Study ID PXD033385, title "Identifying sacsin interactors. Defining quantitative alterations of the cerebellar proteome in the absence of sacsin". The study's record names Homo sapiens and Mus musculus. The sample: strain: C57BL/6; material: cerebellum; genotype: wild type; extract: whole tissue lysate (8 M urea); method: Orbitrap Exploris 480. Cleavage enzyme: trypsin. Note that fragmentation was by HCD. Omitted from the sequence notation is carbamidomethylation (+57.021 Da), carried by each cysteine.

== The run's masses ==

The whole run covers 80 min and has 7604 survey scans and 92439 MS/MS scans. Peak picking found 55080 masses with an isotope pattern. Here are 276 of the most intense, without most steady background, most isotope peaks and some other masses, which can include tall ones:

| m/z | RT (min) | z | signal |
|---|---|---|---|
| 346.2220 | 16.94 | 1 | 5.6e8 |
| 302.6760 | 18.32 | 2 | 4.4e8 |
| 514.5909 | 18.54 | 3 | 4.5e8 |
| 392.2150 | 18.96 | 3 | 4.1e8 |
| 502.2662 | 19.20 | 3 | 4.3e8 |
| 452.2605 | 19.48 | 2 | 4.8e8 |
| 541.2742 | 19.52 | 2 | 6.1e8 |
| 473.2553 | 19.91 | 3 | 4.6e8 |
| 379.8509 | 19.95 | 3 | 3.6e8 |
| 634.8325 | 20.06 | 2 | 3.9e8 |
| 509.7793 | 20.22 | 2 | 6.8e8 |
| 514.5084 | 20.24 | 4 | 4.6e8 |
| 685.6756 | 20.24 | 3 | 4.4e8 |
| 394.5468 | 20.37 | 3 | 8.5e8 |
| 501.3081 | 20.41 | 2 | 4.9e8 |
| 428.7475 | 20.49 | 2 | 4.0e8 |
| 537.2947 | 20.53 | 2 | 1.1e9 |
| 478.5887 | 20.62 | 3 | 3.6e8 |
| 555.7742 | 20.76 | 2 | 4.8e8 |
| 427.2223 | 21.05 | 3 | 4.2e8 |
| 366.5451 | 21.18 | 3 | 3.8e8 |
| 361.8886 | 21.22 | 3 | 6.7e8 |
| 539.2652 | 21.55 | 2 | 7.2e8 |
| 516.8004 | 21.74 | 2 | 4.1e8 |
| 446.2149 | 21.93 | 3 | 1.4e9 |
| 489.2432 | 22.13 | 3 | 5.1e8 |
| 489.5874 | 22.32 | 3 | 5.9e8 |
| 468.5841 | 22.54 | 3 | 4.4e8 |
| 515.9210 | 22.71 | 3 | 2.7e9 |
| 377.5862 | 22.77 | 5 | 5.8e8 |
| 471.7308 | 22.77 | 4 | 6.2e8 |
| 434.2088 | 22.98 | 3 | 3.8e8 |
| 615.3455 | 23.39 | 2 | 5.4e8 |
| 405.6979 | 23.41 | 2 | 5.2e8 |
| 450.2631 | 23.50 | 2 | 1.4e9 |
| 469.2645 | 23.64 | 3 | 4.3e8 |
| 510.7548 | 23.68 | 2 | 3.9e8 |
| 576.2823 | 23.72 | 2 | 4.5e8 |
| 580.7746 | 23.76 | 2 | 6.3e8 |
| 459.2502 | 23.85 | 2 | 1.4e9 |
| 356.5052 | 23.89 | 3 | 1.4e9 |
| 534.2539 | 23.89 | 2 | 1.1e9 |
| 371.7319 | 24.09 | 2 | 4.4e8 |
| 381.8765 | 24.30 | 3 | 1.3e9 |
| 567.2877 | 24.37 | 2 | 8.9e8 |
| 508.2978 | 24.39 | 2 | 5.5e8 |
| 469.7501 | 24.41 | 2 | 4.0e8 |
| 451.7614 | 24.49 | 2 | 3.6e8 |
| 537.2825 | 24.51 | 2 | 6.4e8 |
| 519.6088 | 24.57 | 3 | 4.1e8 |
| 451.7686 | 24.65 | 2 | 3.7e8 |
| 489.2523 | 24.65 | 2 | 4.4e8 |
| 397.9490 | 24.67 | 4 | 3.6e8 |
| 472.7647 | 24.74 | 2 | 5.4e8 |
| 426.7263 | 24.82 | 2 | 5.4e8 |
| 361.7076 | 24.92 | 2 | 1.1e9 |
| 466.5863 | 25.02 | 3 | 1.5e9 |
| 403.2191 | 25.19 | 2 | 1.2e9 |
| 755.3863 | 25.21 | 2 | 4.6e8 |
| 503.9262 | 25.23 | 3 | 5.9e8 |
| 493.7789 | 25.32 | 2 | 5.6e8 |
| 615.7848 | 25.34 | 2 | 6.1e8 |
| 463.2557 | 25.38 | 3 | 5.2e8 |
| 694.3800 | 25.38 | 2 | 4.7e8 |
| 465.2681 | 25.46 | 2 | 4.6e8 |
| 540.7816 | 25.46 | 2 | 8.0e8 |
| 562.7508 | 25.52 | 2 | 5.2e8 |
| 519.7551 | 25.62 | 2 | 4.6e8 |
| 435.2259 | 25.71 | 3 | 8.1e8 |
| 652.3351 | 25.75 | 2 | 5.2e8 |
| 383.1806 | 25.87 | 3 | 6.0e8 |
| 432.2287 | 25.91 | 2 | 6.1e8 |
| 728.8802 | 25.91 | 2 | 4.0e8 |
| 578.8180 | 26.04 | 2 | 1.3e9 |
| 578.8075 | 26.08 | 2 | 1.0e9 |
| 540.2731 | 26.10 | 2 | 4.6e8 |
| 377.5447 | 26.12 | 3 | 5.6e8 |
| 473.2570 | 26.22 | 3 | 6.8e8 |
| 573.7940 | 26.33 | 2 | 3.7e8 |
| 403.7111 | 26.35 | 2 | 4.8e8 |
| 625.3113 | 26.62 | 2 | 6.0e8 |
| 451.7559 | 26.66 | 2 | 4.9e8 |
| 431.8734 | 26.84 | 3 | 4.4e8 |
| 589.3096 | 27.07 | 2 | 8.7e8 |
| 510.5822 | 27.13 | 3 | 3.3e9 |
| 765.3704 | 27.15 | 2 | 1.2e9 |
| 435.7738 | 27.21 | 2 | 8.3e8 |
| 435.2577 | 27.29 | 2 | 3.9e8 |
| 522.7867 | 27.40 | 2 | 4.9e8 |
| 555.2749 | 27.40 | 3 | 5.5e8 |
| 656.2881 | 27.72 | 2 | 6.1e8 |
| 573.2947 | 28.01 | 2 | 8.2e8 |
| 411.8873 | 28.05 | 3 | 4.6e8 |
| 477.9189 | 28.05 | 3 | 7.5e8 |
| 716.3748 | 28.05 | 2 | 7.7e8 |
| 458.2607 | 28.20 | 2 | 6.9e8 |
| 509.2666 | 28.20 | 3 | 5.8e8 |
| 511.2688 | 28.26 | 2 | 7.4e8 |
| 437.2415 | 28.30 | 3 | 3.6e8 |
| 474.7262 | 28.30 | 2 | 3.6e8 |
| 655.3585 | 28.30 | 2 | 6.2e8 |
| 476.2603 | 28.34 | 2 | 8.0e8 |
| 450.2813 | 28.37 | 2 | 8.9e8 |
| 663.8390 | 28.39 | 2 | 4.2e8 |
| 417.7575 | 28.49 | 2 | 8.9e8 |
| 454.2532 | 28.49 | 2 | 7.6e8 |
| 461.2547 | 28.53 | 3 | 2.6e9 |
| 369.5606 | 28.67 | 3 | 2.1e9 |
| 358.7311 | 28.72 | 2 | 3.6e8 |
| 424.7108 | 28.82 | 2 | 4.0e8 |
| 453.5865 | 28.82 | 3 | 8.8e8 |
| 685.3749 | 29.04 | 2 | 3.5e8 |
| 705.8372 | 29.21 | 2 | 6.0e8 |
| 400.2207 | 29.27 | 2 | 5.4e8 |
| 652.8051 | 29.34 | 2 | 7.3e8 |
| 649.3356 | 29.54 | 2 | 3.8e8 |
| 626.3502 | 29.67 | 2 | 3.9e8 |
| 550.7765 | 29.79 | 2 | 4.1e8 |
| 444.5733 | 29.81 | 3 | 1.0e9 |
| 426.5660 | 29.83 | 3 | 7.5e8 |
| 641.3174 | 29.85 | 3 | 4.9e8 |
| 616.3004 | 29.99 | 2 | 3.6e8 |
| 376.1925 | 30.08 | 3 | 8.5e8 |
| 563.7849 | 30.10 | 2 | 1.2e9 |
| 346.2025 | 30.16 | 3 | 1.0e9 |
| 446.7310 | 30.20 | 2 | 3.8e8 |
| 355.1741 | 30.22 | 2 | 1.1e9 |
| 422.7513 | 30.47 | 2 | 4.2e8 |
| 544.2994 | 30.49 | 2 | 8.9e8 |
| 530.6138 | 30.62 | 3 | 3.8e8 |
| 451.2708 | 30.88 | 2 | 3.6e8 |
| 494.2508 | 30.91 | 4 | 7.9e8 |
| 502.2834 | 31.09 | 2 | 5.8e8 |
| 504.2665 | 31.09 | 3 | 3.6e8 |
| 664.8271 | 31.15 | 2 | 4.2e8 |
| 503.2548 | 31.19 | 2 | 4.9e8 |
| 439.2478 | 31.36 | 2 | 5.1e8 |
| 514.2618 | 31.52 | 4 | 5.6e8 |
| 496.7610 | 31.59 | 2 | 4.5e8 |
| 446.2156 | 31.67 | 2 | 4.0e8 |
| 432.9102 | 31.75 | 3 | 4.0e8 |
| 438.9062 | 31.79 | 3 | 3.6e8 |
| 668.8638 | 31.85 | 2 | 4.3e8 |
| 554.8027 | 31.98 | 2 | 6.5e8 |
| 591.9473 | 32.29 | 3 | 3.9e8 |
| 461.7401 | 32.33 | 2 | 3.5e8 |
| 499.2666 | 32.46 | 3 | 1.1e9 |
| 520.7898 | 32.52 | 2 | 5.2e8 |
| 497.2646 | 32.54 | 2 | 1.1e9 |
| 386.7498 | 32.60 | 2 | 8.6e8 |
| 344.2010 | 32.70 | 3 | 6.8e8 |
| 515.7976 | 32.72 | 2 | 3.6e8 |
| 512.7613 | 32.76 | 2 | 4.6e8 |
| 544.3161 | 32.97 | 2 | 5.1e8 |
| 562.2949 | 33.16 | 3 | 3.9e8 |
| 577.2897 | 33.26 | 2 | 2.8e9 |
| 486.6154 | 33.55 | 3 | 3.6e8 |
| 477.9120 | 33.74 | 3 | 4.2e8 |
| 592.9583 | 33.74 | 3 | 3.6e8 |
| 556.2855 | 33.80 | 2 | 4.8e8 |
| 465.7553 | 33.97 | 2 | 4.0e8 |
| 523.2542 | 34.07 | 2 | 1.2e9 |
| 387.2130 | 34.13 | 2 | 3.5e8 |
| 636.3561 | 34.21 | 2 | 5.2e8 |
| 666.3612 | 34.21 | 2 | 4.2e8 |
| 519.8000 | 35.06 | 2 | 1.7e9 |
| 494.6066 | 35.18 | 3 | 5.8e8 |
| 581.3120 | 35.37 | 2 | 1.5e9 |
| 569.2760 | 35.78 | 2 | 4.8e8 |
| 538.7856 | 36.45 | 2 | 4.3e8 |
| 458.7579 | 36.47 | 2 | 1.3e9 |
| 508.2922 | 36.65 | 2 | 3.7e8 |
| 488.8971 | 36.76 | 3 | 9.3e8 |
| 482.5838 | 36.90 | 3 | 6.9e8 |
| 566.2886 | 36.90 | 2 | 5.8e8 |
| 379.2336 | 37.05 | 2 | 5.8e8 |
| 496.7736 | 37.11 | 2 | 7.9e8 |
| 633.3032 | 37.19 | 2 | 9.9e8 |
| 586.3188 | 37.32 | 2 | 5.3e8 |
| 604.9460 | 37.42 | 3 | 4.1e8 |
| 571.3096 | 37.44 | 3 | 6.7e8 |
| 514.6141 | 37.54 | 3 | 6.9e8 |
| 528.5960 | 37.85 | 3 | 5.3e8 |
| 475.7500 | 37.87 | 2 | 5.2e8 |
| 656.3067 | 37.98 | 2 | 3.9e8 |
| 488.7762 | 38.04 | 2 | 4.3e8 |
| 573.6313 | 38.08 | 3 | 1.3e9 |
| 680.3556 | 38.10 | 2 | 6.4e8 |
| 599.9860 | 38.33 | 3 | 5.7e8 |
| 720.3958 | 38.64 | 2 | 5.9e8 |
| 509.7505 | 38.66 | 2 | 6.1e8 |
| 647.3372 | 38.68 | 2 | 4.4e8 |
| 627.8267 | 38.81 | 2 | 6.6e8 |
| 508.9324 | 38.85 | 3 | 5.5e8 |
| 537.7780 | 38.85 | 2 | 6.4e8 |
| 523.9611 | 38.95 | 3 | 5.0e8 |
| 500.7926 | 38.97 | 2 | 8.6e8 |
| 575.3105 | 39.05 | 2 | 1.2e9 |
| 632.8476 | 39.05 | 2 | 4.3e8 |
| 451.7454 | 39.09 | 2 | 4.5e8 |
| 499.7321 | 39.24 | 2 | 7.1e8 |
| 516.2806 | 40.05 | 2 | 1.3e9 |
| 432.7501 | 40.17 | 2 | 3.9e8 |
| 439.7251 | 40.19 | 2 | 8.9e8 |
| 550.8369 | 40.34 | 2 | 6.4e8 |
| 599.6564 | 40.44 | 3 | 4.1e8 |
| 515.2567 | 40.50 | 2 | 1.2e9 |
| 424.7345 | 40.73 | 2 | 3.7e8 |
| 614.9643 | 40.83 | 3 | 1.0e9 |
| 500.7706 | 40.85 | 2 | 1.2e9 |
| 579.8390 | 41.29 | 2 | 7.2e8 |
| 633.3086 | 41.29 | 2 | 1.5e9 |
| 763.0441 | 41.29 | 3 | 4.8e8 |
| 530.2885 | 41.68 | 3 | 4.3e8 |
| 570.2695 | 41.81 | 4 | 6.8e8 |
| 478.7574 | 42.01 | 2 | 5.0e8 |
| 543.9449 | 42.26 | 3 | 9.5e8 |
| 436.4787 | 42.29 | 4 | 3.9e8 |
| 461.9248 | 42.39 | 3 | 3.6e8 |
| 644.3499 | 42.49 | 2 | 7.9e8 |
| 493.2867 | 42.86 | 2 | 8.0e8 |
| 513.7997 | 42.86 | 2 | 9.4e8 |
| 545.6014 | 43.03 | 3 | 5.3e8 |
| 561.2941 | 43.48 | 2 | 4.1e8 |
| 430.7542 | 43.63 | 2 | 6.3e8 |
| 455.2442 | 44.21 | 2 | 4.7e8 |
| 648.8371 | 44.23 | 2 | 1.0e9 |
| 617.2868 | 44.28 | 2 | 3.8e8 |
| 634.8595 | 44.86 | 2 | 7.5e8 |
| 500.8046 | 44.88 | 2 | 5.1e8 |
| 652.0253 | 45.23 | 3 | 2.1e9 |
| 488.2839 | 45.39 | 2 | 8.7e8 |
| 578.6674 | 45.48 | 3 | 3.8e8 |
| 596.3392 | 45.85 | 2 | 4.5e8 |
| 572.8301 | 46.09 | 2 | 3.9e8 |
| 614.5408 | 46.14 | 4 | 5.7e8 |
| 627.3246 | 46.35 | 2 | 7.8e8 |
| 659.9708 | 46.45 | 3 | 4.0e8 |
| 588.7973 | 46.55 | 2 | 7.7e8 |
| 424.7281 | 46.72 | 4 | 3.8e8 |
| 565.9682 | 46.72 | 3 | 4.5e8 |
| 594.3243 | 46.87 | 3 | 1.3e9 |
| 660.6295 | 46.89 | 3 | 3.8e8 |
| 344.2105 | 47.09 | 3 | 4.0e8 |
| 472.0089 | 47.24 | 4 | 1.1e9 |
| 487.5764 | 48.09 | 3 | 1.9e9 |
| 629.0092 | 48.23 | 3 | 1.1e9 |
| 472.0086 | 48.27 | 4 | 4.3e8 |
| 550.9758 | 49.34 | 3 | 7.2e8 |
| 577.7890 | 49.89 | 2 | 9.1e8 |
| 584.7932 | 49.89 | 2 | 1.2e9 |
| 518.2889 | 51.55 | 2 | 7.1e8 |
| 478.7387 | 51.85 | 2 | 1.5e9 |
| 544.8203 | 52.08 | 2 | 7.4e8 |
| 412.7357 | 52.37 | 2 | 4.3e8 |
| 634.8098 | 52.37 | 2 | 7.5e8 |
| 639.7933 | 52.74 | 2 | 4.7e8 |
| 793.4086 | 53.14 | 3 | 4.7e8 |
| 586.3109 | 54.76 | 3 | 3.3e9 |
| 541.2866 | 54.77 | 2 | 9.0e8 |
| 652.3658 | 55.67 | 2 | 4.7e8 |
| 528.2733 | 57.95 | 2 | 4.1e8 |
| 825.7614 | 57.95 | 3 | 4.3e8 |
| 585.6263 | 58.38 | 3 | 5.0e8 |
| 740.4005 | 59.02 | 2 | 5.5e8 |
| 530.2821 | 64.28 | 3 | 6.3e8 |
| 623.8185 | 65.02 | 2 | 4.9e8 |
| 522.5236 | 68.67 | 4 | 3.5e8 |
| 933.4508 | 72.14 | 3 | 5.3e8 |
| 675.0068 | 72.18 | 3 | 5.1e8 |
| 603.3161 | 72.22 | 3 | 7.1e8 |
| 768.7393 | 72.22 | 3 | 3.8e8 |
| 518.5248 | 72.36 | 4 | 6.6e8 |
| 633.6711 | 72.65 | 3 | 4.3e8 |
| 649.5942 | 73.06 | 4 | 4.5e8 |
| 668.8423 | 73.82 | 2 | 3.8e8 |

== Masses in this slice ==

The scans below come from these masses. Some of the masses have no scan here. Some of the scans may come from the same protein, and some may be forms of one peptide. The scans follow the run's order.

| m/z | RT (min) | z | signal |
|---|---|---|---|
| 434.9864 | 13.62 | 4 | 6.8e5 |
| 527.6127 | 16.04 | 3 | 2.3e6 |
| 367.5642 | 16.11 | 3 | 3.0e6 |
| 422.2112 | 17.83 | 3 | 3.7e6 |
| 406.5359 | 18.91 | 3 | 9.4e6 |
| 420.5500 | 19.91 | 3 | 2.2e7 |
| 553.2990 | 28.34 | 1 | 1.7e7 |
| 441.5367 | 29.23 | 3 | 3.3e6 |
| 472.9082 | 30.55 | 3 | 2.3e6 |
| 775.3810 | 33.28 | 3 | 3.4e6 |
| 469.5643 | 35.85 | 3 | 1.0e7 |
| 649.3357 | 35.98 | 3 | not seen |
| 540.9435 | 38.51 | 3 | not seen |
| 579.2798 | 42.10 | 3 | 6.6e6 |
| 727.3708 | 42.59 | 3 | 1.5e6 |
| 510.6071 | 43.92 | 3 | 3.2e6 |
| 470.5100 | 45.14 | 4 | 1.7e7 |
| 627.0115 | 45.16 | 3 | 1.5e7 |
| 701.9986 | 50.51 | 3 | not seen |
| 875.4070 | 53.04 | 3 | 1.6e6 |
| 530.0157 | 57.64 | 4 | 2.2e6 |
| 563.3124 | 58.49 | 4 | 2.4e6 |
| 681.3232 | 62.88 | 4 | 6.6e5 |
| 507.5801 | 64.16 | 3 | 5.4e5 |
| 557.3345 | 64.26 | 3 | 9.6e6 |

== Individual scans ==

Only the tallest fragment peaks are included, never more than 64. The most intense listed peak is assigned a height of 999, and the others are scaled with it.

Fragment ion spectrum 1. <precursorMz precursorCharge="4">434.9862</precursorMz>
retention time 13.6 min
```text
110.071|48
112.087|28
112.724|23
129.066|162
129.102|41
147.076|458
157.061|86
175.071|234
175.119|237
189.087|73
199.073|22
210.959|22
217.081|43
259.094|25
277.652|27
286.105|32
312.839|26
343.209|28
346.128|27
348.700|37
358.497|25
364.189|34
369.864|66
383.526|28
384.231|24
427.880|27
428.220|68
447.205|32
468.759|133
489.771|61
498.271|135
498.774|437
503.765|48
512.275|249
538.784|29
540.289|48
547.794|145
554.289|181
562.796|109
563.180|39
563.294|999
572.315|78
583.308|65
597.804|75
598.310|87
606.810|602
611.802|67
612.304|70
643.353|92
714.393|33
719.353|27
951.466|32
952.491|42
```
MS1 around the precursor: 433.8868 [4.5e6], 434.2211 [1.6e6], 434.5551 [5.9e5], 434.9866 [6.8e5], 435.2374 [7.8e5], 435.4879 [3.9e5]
Peak annotations: 110.071 is Imm-H, 112.087 is Imm-R-17, 175.119 is y1, 277.652 is b6-18^2+, 312.839 is y9^3+, 343.209 is y6^2+, 384.231 is b4, 468.759 is y9^2+, 503.765 is y10-17^2+, 512.275 is y10^2+, 538.784 is y11-18^2+, 547.794 is y11^2+, 572.315 is b6, 583.308 is y12^2+, 643.353 is b7, 714.393 is b8
Top hit: GRVATSAASGGHGSPLRR
ID confidence: 90%

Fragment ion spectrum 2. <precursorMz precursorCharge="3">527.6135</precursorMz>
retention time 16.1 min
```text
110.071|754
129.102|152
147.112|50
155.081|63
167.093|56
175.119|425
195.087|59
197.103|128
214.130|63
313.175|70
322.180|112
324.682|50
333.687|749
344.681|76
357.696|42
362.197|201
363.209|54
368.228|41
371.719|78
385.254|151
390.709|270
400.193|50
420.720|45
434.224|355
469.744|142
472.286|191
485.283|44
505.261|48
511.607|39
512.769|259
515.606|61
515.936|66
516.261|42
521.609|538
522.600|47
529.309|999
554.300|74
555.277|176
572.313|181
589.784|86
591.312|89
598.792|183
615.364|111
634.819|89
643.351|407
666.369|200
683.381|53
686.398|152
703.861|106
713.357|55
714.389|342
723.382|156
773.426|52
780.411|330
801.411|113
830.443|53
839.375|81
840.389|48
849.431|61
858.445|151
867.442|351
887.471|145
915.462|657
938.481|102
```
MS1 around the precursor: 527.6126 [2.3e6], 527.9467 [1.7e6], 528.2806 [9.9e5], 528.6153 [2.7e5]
Relative to scan 1, this peptide measures about 156.10 Da lighter. The peaks in common include scan 1's b6, b7, b8 and y1. Shifted by that mass, divided by the ion's charge: scan 1's y9^2+ to 390.709 (y8^2+ here), y10^2+ to 434.224 (y9^2+ here), y11^2+ to 469.744 (y10^2+ here), y12^2+ to 505.261 (y11^2+ here).
Peak annotations: 110.071 is Imm-H, 167.093 is internal-GH-28, 175.119 is y1, 195.087 is internal-GH, 197.103 is b2-17, 214.130 is b2, 313.175 is b7-18^2+, 322.180 is b7^2+, 324.682 is y6-18^2+, 333.687 is y6^2+, 357.696 is b8^2+, 362.197 is y7^2+, 368.228 is y3-17, 385.254 is y3, 390.709 is y8^2+, 420.720 is b10-18^2+, 434.224 is y9^2+, 469.744 is y10^2+, 472.286 is y4, 485.283 is b5, 505.261 is y11^2+, 521.609 is precursor-18^3+, 529.309 is y5, 554.300 is b6-18, 555.277 is b13^2+, 572.313 is b6, 589.784 is b14-18^2+, 598.792 is b14^2+, 634.819 is y14^2+, 643.351 is b7, 666.369 is y6, 686.398 is a8, 703.861 is b16^2+, 714.389 is b8, 723.382 is y7, 773.426 is a9, 780.411 is y8, 801.411 is b9, 830.443 is a10, 849.431 is y9-18, 858.445 is b10, 867.442 is y9, 887.471 is a11, 915.462 is b11, 938.481 is y10
Top hit: GRVATSAASGGHGSPLR
ID confidence: 99%

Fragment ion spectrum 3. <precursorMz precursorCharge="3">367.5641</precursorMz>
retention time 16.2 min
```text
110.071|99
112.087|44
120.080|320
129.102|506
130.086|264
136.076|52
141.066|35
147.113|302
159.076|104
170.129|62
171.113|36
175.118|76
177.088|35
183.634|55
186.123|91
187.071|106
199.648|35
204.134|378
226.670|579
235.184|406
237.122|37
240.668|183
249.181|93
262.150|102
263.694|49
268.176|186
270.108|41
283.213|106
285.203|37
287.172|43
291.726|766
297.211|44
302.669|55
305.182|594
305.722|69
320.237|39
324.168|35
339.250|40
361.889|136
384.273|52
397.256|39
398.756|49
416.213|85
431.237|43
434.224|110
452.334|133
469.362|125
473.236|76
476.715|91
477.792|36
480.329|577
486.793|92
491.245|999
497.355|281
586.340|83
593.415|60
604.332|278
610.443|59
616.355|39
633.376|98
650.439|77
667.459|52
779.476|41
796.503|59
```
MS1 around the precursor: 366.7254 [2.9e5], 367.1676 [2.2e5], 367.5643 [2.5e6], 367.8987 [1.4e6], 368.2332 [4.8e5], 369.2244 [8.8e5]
Peak annotations: 112.087 is Imm-R-17, 129.102 is y1-18, 130.086 is y1-17, 141.066 is internal-TG-18, 147.113 is y1, 159.076 is internal-TG, 171.113 is internal-LG, 183.634 is b3-18^2+, 186.123 is y2-18, 187.071 is internal-GE, 204.134 is y2, 237.122 is y5-18^2+, 240.668 is b4-17^2+, 249.181 is b4^2+, 268.176 is b2-17, 285.203 is b2, 287.172 is y3-18, 297.211 is b5-17^2+, 302.669 is y6^2+, 305.182 is y3, 305.722 is b5^2+, 361.889 is precursor-17^3+, 384.273 is b3, 398.756 is b7^2+, 416.213 is y4-18, 434.224 is y4, 469.362 is a4, 473.236 is y5-18, 477.792 is b9^2+, 480.329 is b4-17, 486.793 is y9^2+, 491.245 is y5, 497.355 is b4, 593.415 is b5-17, 604.332 is y6, 610.443 is b5, 650.439 is b6-17, 667.459 is b6, 779.476 is b7-17, 796.503 is b7
Top hit: KRVLLGETGK
ID confidence: 99%

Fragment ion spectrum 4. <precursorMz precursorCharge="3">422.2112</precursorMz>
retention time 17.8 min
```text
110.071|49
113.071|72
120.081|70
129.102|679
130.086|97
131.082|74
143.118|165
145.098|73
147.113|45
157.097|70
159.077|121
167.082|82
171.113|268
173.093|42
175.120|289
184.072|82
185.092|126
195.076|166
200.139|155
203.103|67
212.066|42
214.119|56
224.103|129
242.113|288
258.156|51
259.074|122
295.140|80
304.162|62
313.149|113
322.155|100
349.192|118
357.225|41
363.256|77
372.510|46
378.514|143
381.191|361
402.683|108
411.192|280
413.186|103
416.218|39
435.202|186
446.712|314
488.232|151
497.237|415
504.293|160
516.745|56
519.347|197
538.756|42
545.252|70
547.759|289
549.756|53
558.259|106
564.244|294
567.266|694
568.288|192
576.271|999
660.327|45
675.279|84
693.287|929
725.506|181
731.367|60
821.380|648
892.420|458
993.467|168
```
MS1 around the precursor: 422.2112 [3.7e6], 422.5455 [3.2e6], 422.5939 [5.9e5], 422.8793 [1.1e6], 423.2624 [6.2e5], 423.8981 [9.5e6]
Peak annotations: 131.082 is internal-GT-28, 143.118 is a2, 145.098 is internal-TA-28, 159.077 is internal-GT, 171.113 is b2, 173.093 is internal-TA, 175.120 is y1, 185.092 is internal-TT-18, 200.139 is internal-AK, 203.103 is internal-TT, 304.162 is y2, 402.683 is y6-17^2+, 411.192 is y6^2+, 435.202 is y3, 446.712 is y7^2+, 488.232 is y8-18^2+, 497.237 is y8^2+, 538.756 is y9-18^2+, 547.759 is y9^2+, 564.244 is y4, 567.266 is y10-18^2+, 576.271 is y10^2+, 675.279 is y5-18, 693.287 is y5, 821.380 is y6, 892.420 is y7, 993.467 is y8
Top hit: LGTTAKEEMER
ID confidence: 99%

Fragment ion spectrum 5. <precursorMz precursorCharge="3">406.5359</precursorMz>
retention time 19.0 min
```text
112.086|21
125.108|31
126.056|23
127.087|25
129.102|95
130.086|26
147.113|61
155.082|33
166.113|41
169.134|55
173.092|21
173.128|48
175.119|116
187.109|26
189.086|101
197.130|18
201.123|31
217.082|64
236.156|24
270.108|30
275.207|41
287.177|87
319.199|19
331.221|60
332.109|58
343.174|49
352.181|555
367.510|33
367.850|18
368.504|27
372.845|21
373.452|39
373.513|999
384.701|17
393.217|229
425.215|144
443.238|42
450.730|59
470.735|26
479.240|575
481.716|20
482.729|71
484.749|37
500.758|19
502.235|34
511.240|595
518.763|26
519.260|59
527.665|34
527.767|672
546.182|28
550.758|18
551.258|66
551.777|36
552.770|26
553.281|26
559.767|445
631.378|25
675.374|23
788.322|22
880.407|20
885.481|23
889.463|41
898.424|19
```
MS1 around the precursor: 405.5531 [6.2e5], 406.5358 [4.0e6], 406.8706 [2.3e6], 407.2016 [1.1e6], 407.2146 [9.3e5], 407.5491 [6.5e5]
Peak annotations: 112.086 is Imm-R-17, 166.113 is y2^2+, 169.134 is a2, 175.119 is y1, 197.130 is b2, 270.108 is internal-PGD, 287.177 is y4^2+, 331.221 is y2, 373.513 is y9^3+, 393.217 is y6-64^2+, 425.215 is y6^2+, 443.238 is y3-17, 450.730 is y7-64^2+, 479.240 is y8-64^2+, 482.729 is y7^2+, 502.235 is y8-18^2+, 511.240 is y8^2+, 527.767 is y9-64^2+, 546.182 is internal-PGDM(+15.99)E, 550.758 is y9-18^2+, 551.258 is y9-17^2+, 559.767 is y9^2+
Top hit: VPGDM(+15.99)EIERR
ID confidence: 99%

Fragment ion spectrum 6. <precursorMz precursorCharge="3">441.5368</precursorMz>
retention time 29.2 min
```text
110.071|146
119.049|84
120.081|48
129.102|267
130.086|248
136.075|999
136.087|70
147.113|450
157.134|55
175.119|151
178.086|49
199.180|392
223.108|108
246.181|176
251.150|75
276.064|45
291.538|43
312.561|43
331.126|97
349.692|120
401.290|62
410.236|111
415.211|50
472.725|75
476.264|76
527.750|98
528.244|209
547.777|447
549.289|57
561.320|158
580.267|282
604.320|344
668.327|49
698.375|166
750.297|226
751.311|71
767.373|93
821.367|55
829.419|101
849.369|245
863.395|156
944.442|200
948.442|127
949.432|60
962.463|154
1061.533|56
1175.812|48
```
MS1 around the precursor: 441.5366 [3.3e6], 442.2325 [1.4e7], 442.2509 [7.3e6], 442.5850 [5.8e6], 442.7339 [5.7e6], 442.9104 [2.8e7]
Peak annotations: 110.071 is Imm-H, 136.075 is Imm-Y, 175.119 is y1, 223.108 is a2, 331.126 is internal-SQD, 349.692 is y5^2+, 401.290 is y3, 415.211 is y6^2+, 472.725 is y7^2+, 527.750 is y8-18^2+, 528.244 is y8-17^2+, 561.320 is y4, 580.267 is y9^2+, 698.375 is y5, 829.419 is y6, 944.442 is y7
Top hit: YSQDMHCLIR
ID confidence: 99%

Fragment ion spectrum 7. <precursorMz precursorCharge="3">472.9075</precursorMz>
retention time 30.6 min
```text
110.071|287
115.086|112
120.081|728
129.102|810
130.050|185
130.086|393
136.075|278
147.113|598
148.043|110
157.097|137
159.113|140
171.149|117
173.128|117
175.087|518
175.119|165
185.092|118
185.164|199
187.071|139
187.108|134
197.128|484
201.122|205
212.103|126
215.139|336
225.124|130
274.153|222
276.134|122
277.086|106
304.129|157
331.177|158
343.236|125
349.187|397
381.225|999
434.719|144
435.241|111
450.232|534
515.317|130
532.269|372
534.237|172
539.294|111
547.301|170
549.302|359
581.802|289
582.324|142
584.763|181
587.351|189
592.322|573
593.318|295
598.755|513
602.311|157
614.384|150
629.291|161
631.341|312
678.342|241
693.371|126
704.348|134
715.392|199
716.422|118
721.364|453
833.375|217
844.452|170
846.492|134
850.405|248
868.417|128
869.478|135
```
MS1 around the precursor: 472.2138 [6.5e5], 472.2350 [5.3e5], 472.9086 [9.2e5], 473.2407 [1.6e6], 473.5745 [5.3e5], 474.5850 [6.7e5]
Peak annotations: 129.102 is y1-18, 130.086 is y1-17, 147.113 is y1, 215.139 is a2, 225.124 is b2-18, 331.177 is y2-18, 349.187 is y2, 381.225 is b3-18, 434.719 is b7^2+, 450.232 is y3, 532.269 is y4-17, 549.302 is y4, 592.322 is b5-18, 678.342 is y5, 721.364 is b6-18, 850.405 is b7-18, 868.417 is b7
Top hit: ELRPNEEVTW(+15.99)K
ID confidence: 90%

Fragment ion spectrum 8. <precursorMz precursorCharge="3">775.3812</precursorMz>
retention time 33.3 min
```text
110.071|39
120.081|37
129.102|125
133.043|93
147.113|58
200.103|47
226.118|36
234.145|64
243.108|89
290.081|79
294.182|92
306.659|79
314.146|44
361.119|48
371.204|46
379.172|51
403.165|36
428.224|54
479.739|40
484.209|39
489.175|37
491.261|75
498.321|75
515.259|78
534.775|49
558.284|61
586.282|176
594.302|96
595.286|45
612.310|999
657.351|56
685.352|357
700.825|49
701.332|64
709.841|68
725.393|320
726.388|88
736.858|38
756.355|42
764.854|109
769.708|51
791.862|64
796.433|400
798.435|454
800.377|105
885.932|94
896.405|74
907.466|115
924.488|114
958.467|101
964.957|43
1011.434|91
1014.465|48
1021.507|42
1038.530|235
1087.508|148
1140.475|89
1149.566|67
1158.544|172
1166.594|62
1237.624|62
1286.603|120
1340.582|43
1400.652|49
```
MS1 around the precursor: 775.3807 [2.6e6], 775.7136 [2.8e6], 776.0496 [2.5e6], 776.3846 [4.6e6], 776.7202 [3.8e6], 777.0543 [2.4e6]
Peak annotations: 110.071 is Imm-H, 129.102 is y1-18, 133.043 is Imm-C(cam), 147.113 is y1, 200.103 is internal-AQ, 226.118 is b2-18, 234.145 is y2, 243.108 is internal-QN, 290.081 is internal-CE, 306.659 is y6^2+, 314.146 is internal-AQN, 361.119 is internal-CEA, 371.204 is y3, 379.172 is internal-PSGH, 403.165 is internal-ICE, 428.224 is y4, 479.739 is b9^2+, 489.175 is internal-CEAQ, 515.259 is y5, 558.284 is a6, 586.282 is b6, 594.302 is y6-18, 595.286 is y6-17, 612.310 is y6, 685.352 is b7, 700.825 is b13^2+, 701.332 is b13^2+ isotope, 725.393 is y7, 764.854 is b14^2+, 769.708 is precursor-17^3+, 791.862 is b15-17^2+, 796.433 is y8, 798.435 is b8, 800.377 is b15^2+, 907.466 is y9-17, 924.488 is y9, 958.467 is b9, 1021.507 is y10-17, 1038.530 is y10, 1087.508 is b10, 1149.566 is y11-17, 1158.544 is b11, 1166.594 is y11, 1237.624 is y12, 1286.603 is b12, 1400.652 is b13
Top hit: KDDGGIVICEAQNQALPSGHSK
ID confidence: 99%

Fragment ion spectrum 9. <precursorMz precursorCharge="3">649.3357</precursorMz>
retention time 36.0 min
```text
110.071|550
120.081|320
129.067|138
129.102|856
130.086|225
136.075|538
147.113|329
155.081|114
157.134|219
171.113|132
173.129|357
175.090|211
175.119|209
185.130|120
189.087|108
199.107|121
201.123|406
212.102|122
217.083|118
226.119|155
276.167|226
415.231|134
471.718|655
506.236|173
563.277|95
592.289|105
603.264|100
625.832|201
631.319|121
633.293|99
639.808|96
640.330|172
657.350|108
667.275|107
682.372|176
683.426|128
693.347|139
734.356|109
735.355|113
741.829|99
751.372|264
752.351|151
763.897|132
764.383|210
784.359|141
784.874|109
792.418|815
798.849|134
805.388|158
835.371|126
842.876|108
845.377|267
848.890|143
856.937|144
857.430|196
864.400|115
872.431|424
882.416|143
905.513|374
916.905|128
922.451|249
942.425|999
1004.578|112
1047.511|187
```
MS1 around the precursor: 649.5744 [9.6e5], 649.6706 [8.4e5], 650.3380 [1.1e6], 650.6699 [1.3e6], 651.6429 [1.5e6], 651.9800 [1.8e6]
Peak annotations: 136.075 is Imm-Y, 175.119 is y1, 276.167 is y2, 471.718 is y8^2+, 633.293 is y5, 657.350 is b12^2+, 792.418 is b7, 845.377 is y7, 905.513 is b8, 942.425 is y8, 1004.578 is b9
Top hit: KYLTASQLVPPDNQDTR
ID confidence: 90%

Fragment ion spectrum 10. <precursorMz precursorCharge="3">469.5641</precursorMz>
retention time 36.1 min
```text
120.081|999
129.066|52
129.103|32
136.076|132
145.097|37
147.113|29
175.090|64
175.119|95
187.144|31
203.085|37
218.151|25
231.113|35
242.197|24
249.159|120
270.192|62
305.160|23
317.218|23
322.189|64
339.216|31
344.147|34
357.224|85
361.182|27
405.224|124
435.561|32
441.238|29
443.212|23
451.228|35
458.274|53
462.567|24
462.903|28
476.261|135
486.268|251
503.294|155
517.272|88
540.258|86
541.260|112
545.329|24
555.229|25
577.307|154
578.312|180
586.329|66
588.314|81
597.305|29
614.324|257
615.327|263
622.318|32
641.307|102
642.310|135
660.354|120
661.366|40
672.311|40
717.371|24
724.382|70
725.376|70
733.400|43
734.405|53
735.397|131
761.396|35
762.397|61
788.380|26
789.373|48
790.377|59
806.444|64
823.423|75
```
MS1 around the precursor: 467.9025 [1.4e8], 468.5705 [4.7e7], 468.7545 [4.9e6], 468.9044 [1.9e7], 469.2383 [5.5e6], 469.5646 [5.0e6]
Peak annotations: none
Top hit: not identified

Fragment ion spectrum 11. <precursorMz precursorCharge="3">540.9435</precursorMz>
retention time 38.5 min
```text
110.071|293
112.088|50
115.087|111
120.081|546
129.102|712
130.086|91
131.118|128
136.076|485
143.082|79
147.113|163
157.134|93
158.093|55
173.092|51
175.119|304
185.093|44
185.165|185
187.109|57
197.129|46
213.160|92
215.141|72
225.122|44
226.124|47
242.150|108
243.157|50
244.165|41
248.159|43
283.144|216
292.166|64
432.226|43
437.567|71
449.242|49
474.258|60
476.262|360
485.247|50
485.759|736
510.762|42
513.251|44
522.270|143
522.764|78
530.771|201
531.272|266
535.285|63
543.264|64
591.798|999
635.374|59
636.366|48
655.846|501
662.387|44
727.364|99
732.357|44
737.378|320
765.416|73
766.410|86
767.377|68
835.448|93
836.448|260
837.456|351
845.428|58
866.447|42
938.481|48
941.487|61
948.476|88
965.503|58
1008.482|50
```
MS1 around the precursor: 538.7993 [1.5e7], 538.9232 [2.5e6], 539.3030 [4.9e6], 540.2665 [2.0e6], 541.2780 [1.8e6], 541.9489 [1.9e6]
Peak annotations: 112.088 is Imm-R-17, 120.081 is Imm-F, 136.076 is Imm-Y, 158.093 is y1-17, 175.119 is y1, 283.144 is a2, 292.166 is internal-YK, 437.567 is y10^3+, 485.247 is y3, 485.759 is y7^2+, 591.798 is y9^2+, 655.846 is y10^2+, 737.378 is y11^2+, 866.447 is y6-17
Top hit: FYKPDSRLEFYR
ID confidence: 99%

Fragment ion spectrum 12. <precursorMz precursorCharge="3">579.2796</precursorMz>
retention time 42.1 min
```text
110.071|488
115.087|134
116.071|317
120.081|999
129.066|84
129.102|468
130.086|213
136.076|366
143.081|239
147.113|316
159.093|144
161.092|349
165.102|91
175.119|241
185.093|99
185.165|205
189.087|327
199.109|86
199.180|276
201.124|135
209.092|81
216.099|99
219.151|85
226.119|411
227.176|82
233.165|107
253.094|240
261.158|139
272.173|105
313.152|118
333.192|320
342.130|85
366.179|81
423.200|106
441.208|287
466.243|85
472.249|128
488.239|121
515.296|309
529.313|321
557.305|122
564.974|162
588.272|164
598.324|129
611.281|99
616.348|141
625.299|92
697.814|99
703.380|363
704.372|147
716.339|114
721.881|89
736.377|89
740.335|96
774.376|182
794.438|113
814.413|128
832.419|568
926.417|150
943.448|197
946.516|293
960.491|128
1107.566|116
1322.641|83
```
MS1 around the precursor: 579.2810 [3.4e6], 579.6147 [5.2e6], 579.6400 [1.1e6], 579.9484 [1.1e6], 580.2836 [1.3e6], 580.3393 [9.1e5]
Peak annotations: 120.081 is Imm-F, 129.102 is y1-18, 130.086 is y1-17, 147.113 is y1, 159.093 is Imm-W, 161.092 is a2, 185.093 is internal-SP, 189.087 is b2, 199.109 is internal-TP, 216.099 is internal-QS, 226.119 is internal-PQ, 313.152 is internal-PQS, 333.192 is y2, 441.208 is internal-PQSQ, 529.313 is y4, 611.281 is b6-18, 616.348 is y5, 703.380 is y6, 716.339 is internal-PQSQFQ, 774.376 is y13^2+, 814.413 is y7-18, 832.419 is y7, 943.448 is y8-17, 960.491 is y8, 1107.566 is y9, 1322.641 is y11
Top hit: STPQSQFQESSPVWK
ID confidence: 99%

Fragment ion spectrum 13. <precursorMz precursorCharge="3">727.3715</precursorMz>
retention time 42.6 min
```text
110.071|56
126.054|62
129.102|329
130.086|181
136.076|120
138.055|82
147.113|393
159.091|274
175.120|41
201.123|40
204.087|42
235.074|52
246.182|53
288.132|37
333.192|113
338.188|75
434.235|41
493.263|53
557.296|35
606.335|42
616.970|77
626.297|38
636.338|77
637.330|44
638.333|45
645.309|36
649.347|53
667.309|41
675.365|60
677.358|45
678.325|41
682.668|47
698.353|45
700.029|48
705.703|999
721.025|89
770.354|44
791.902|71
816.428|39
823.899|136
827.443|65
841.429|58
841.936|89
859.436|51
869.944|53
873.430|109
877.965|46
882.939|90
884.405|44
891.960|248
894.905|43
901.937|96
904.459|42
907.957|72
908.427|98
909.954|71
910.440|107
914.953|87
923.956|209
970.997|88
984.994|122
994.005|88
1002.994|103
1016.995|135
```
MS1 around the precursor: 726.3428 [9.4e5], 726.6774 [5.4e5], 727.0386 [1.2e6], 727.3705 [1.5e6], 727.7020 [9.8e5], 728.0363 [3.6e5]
Peak annotations: 129.102 is y1-18, 130.086 is y1-17, 147.113 is y1, 159.091 is Imm-W, 235.074 is b2, 333.192 is y2, 434.235 is y3, 636.338 is y10^2+, 705.703 is precursor-64^3+, 721.025 is precursor-18^3+, 823.899 is b13^2+, 873.430 is b14^2+, 907.957 is y14-17^2+, 908.427 is b7, 914.953 is b15-18^2+, 923.956 is b15^2+, 1016.995 is b16^2+
Top hit: SM(+15.99)LFQRELRPNEEVTWK as its M+1 isotope
ID confidence: 80%

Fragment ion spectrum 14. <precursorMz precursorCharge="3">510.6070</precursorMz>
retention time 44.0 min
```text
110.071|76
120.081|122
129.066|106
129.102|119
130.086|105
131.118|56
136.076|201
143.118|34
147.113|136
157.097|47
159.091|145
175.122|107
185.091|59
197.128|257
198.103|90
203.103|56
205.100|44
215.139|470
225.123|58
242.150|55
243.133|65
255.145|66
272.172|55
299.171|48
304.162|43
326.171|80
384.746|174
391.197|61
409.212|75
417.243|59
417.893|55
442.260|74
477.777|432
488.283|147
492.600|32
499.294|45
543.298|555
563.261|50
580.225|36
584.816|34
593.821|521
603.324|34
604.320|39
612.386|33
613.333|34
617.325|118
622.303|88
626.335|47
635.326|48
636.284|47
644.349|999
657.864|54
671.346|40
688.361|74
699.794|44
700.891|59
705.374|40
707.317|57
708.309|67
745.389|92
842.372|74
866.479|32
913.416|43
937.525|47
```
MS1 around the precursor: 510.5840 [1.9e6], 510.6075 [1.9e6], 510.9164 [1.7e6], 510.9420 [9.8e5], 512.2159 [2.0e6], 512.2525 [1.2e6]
Peak annotations: 175.122 is y1, 185.091 is internal-TT-18, 203.103 is internal-TT, 215.139 is a2, 225.123 is b2-18, 243.133 is b2, 255.145 is y2-17, 272.172 is y2, 326.171 is b3-18, 384.746 is y6^2+, 442.260 is y7^2+, 477.777 is y8^2+, 499.294 is y4, 543.298 is y9^2+, 584.816 is y10-18^2+, 593.821 is y10^2+, 612.386 is y5, 644.349 is y11^2+, 700.891 is y12^2+, 866.479 is y7-17, 937.525 is y8-17
Top hit: EITTMADRINLPR
ID confidence: 99%

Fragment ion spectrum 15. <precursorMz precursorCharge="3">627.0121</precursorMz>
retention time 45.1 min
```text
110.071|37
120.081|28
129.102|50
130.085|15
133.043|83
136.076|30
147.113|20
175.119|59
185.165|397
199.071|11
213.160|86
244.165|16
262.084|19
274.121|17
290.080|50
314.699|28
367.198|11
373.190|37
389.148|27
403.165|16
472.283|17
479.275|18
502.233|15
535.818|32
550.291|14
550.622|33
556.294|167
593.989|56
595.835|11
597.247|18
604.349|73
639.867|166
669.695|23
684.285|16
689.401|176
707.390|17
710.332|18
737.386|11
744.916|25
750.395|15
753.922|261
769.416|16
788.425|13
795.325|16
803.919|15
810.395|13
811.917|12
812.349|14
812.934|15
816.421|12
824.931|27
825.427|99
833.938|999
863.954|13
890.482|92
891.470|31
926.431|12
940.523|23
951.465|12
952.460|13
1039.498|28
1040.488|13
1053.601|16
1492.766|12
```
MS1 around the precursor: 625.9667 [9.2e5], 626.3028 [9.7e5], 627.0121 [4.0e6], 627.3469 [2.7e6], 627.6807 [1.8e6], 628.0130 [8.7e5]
Peak annotations: 110.071 is Imm-H, 133.043 is Imm-C(cam), 175.119 is y1, 185.165 is a2, 213.160 is b2, 262.084 is internal-CE-28, 274.121 is internal-IC, 290.080 is internal-CE, 314.699 is y5^2+, 373.190 is b3, 389.148 is internal-CEV, 403.165 is internal-ICE, 472.283 is y4, 479.275 is y8^2+, 502.233 is b4, 535.818 is y9^2+, 556.294 is y14^3+, 593.989 is y15^3+, 595.835 is y10-17^2+, 604.349 is y10^2+, 639.867 is y11^2+, 689.401 is y12^2+, 744.916 is y13-18^2+, 753.922 is y13^2+, 824.931 is y14-18^2+, 825.427 is y14-17^2+, 833.938 is y14^2+, 890.482 is y15^2+, 940.523 is y8-17, 1053.601 is y9-17
Top hit: VICEVAHITLDRSPLR
ID confidence: 99%
Apparently also in the isolation window: WLHGLESQIQSDDYGK, charge 3, m/z 625.96; its peaks: 147.113 is y1, 367.198 is y3, 597.247 is y5, 684.285 is y6, 951.465 is b8

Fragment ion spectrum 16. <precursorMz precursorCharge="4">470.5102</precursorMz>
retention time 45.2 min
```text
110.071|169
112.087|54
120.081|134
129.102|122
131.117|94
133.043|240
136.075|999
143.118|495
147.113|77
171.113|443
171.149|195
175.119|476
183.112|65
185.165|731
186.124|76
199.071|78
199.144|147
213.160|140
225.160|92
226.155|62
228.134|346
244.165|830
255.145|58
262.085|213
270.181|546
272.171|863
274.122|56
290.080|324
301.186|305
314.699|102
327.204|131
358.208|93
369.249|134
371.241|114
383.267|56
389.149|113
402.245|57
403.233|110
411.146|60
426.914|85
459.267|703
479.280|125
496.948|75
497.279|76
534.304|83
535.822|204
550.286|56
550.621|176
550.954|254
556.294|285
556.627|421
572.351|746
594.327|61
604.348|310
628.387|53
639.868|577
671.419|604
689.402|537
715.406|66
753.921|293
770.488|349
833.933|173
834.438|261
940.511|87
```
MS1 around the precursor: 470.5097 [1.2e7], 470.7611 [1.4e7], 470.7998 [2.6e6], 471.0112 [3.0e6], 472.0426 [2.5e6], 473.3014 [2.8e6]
The same neutral mass as scan 15, at another charge and at about the same time. Shared peaks include that scan's y8^2+, y9^2+, y10^2+, y11^2+, y12^2+, y13^2+, y14^2+ and y14^3+.
Peak annotations: 110.071 is Imm-H, 112.087 is Imm-R-17, 133.043 is Imm-C(cam), 175.119 is y1, 185.165 is a2, 213.160 is b2, 228.134 is y4-17^2+, 314.699 is y5^2+, 389.149 is internal-CEV, 403.233 is y10^3+, 426.914 is y11^3+, 479.280 is y8^2+, 535.822 is y9^2+, 556.294 is y14^3+, 556.627 is y14^3+ isotope, 604.348 is y10^2+, 628.387 is y5, 639.868 is y11^2+, 689.402 is y12^2+, 753.921 is y13^2+, 833.933 is y14^2+, 834.438 is y14^2+ isotope, 940.511 is y8-17
Top hit: VICEVAHITLDRSPLR
ID confidence: 95%
Apparently also in the isolation window: GIVVLGINR, charge 2, m/z 470.80; its peaks: 171.113 is b2, 270.181 is b3, 369.249 is b4, 402.245 is y3, 459.267 is y4, 572.351 is y5, 671.419 is y6, 770.488 is y7

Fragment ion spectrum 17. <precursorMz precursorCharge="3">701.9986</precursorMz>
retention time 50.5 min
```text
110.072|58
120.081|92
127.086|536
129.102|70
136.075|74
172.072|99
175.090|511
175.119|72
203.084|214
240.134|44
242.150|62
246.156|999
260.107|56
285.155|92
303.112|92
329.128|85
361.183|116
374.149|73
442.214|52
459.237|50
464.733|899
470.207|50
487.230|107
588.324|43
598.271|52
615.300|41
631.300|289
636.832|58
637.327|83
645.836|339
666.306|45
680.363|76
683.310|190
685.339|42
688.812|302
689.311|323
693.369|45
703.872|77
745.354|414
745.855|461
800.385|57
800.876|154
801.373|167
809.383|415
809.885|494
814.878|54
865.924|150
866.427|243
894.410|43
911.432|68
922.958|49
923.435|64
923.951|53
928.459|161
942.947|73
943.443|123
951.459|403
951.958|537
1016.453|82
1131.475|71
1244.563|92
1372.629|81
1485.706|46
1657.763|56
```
Peak annotations: 120.081 is Imm-F, 172.072 is internal-GN, 175.090 is a2, 175.119 is y1, 203.084 is b2, 242.150 is internal-LQ, 246.156 is y2, 260.107 is b3, 285.155 is internal-GNL, 303.112 is internal-MGN, 361.183 is y3, 374.149 is b4, 459.237 is a5, 464.733 is y8^2+, 470.207 is b5-17, 487.230 is b5, 631.300 is y11^2+, 683.310 is internal-PQRADD, 685.339 is y6-18, 688.812 is y12^2+, 689.311 is y12^2+ isotope, 745.354 is y13^2+, 745.855 is y13^2+ isotope, 800.385 is y14-18^2+, 800.876 is y14-17^2+, 801.373 is y14-17^2+ isotope, 809.383 is y14^2+, 809.885 is y14^2+ isotope, 865.924 is y15^2+, 866.427 is y15^2+ isotope, 911.432 is y8-17, 928.459 is y8, 942.947 is y17-17^2+, 943.443 is y17-17^2+ isotope, 951.459 is y17^2+, 951.958 is y17^2+ isotope, 1244.563 is y11-17
Top hit: AMGNLQIDFADPQRADDAR
ID confidence: 99%

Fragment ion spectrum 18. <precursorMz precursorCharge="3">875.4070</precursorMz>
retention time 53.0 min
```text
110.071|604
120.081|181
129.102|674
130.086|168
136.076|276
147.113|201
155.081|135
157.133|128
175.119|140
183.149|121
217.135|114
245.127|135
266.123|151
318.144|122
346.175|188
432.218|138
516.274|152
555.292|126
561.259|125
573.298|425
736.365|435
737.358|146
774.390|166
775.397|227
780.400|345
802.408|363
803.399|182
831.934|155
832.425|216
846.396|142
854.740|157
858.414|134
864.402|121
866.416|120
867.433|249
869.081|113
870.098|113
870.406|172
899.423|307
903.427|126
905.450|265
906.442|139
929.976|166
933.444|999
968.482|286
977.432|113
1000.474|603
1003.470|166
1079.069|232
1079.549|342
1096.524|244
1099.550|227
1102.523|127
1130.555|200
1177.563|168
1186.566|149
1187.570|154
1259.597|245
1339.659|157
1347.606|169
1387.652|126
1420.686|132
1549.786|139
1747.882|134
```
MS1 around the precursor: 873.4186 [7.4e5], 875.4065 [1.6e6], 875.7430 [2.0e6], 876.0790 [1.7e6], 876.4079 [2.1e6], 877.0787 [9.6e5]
Peak annotations: 120.081 is Imm-F, 129.102 is y1-18, 130.086 is y1-17, 136.076 is Imm-Y, 147.113 is y1, 318.144 is internal-YGP, 346.175 is internal-PFT, 516.274 is y5, 555.292 is y6-18, 561.259 is b5, 573.298 is y6, 736.365 is y7, 802.408 is b7, 846.396 is y15^2+, 899.423 is y8, 905.450 is a8, 933.444 is b8, 1000.474 is y9, 1099.550 is y10, 1177.563 is b10, 1186.566 is y11, 1187.570 is y11 isotope
Top hit: TTRSDIQMPFTCSVTYYGPSGQK
ID confidence: 99%

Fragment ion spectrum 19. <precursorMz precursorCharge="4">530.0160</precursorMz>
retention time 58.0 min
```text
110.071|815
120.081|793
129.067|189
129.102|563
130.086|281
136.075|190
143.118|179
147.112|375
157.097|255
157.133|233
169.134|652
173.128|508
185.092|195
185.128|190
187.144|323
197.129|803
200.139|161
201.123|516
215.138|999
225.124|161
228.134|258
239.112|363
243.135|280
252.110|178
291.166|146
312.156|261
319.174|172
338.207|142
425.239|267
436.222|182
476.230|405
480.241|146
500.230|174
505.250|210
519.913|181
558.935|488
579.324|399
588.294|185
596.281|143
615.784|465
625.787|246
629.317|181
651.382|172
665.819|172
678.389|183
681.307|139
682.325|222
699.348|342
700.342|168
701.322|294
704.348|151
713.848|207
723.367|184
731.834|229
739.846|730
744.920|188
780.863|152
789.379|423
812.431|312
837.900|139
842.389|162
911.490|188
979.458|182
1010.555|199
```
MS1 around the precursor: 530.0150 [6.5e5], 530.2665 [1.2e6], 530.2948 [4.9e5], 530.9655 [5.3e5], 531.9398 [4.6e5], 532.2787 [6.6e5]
Peak annotations: 110.071 is Imm-H, 215.138 is a2, 225.124 is b2-18, 243.135 is b2, 312.156 is internal-PVD, 338.207 is b3-18, 425.239 is b4-18, 500.230 is y4, 558.935 is y14^3+, 625.787 is y10^2+, 682.325 is y11^2+, 739.846 is y12^2+, 780.863 is y13-17^2+, 789.379 is y13^2+, 837.900 is y14^2+
Top hit: EILSPVDIIDRN(+0.98)NHHNMV
ID confidence: 40%
Not ruled out: EILSPVDIIDRNN(+0.98)HHNMV 40%; EILSPVDIIDRNNHHN(+0.98)MV 5%
The site of the modification is ambiguous.

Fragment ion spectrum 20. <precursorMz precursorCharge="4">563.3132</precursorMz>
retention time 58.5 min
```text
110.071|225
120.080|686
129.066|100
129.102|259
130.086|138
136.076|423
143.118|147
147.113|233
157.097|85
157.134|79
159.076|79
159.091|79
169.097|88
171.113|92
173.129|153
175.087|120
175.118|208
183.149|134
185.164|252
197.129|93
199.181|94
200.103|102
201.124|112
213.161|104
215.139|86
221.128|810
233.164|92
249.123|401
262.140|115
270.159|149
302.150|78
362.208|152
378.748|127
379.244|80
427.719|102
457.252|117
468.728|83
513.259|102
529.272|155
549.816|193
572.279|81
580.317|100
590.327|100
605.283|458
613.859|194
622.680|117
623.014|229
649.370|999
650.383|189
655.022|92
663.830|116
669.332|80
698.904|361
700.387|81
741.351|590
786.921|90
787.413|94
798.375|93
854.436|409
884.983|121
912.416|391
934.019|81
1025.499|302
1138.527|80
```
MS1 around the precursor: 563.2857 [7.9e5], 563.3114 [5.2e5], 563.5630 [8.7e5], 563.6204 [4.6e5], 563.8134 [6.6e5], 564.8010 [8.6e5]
Peak annotations: 143.118 is a2, 171.113 is b2, 175.118 is y1, 378.748 is y6^2+, 427.719 is b8^2+, 529.272 is b5, 549.816 is y9^2+, 613.859 is y10^2+, 649.370 is y11^2+, 698.904 is y12^2+, 741.351 is b7, 854.436 is b8
Top hit: GLRSDPDLVAQNIDVVLNRR
ID confidence: 90%

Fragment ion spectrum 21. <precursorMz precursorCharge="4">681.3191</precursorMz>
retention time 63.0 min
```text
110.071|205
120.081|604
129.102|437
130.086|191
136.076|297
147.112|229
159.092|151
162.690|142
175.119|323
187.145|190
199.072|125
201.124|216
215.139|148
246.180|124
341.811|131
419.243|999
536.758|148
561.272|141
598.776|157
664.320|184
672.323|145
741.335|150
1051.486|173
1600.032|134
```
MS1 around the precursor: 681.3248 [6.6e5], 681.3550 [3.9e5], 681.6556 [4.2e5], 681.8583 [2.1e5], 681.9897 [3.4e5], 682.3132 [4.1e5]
Peak annotations: none
Top hit: no confident match

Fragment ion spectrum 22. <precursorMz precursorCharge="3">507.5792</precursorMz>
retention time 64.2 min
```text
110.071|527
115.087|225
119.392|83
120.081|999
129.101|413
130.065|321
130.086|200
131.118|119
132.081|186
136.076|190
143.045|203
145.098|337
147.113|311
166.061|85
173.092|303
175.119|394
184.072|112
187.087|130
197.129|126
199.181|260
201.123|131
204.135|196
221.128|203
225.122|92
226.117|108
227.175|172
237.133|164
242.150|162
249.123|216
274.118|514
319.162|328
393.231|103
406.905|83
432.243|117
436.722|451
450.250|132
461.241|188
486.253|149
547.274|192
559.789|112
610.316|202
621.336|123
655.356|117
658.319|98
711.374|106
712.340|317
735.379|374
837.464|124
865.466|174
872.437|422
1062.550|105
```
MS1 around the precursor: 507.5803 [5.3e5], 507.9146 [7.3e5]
Peak annotations: 110.071 is Imm-H, 120.081 is Imm-F, 175.119 is y1, 274.118 is a2, 436.722 is y7^2+, 486.253 is y8^2+, 559.789 is y9^2+, 610.316 is y10^2+, 621.336 is y5, 735.379 is y6, 872.437 is y7
Top hit: DWTFVHNDIFAR
ID confidence: 99%

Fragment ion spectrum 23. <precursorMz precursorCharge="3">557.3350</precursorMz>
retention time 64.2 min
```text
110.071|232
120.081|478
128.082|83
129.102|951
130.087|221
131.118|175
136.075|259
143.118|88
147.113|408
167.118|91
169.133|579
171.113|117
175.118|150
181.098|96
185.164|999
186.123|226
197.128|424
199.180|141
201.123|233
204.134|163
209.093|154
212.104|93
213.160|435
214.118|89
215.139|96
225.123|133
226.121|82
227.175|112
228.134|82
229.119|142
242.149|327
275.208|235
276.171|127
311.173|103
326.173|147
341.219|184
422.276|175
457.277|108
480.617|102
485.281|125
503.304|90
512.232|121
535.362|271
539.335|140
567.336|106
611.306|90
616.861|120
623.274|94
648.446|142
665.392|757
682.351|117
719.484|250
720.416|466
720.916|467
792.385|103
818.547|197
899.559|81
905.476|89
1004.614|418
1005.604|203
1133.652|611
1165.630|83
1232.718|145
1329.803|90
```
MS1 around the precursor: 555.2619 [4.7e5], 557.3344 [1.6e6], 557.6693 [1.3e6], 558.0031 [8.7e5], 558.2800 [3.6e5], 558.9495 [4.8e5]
Peak annotations: 120.081 is Imm-F, 129.102 is y1-18, 130.087 is y1-17, 143.118 is internal-VA-28, 147.113 is y1, 169.133 is internal-PV-28, 171.113 is internal-VA, 185.164 is a2, 197.128 is internal-PV, 199.180 is internal-IL-28, 201.123 is internal-VE-28, 213.160 is b2, 226.121 is internal-QP, 227.175 is internal-IL, 229.119 is internal-VE, 242.149 is internal-LQ, 275.208 is y2, 276.171 is internal-FK, 326.173 is internal-PVE, 341.219 is b3, 422.276 is y3, 512.232 is internal-PVEGE, 535.362 is y4, 567.336 is y10^2+, 611.306 is internal-PVEGEV, 616.861 is y11^2+, 648.446 is y5, 665.392 is y12^2+, 719.484 is y6, 720.416 is y13-18^2+, 720.916 is y13-17^2+, 818.547 is y7, 1004.614 is y9, 1133.652 is y10, 1232.718 is y11, 1329.803 is y12
Top hit: VLQPVEGEVAILFKK
ID confidence: 99%

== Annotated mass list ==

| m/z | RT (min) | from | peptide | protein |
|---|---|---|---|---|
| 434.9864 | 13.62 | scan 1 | GRVATSAASGGHGSPLRR | Map7d2 |
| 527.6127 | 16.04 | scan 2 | GRVATSAASGGHGSPLR | Map7d2 |
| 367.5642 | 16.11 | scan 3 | KRVLLGETGK | Rps11 |
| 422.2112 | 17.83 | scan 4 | LGTTAKEEMER | Sdhc |
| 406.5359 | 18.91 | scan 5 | VPGDM(+15.99)EIERR | Cygb |
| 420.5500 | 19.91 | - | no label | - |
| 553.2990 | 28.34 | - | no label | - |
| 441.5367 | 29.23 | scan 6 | YSQDMHCLIR | Aak1 |
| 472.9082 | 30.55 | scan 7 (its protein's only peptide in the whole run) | ELRPNEEVTW(+15.99)K | Ndufb1 (rests on one peptide) |
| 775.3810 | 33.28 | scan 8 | KDDGGIVICEAQNQALPSGHSK | Cadm4 |
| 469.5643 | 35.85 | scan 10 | no label | - |
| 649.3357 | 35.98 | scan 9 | KYLTASQLVPPDNQDTR | Pi4ka |
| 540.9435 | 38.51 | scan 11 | FYKPDSRLEFYR | Mrpl3 |
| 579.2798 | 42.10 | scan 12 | STPQSQFQESSPVWK | Mcee |
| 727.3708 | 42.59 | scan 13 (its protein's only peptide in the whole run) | SM(+15.99)LFQRELRPNEEVTWK as its M+1 isotope (uncertain) | Ndufb1, if the peptide is right (rests on one peptide) |
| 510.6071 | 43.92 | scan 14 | EITTMADRINLPR | Gtf2b |
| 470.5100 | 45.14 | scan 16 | VICEVAHITLDRSPLR | Sirpa |
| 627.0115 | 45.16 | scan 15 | VICEVAHITLDRSPLR | Sirpa |
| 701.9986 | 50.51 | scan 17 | AMGNLQIDFADPQRADDAR | Gnai2 |
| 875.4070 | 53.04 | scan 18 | TTRSDIQMPFTCSVTYYGPSGQK | Alcam |
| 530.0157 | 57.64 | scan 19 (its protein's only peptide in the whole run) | EILSPVDIIDRN(+0.98)NHHNMV (site uncertain) | Plpp3 (rests on one peptide) |
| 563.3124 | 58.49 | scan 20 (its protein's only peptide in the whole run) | GLRSDPDLVAQNIDVVLNRR | Nxf1 (rests on one peptide) |
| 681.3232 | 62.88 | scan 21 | no label | - |
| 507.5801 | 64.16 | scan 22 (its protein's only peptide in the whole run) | DWTFVHNDIFAR | Slx9 (rests on one peptide) |
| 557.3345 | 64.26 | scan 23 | VLQPVEGEVAILFKK | Alcam |

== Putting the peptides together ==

- Scans 1 and 2: 2 peptides of MAP7 domain-containing protein 2 (Map7d2, A2AG50). These scans cover residues 302-319 of its 781 residues.
- Scans 18 and 23: 2 peptides of CD166 antigen (Alcam, Q61490). These scans cover residues 176-190 and 209-231 of its 583 residues.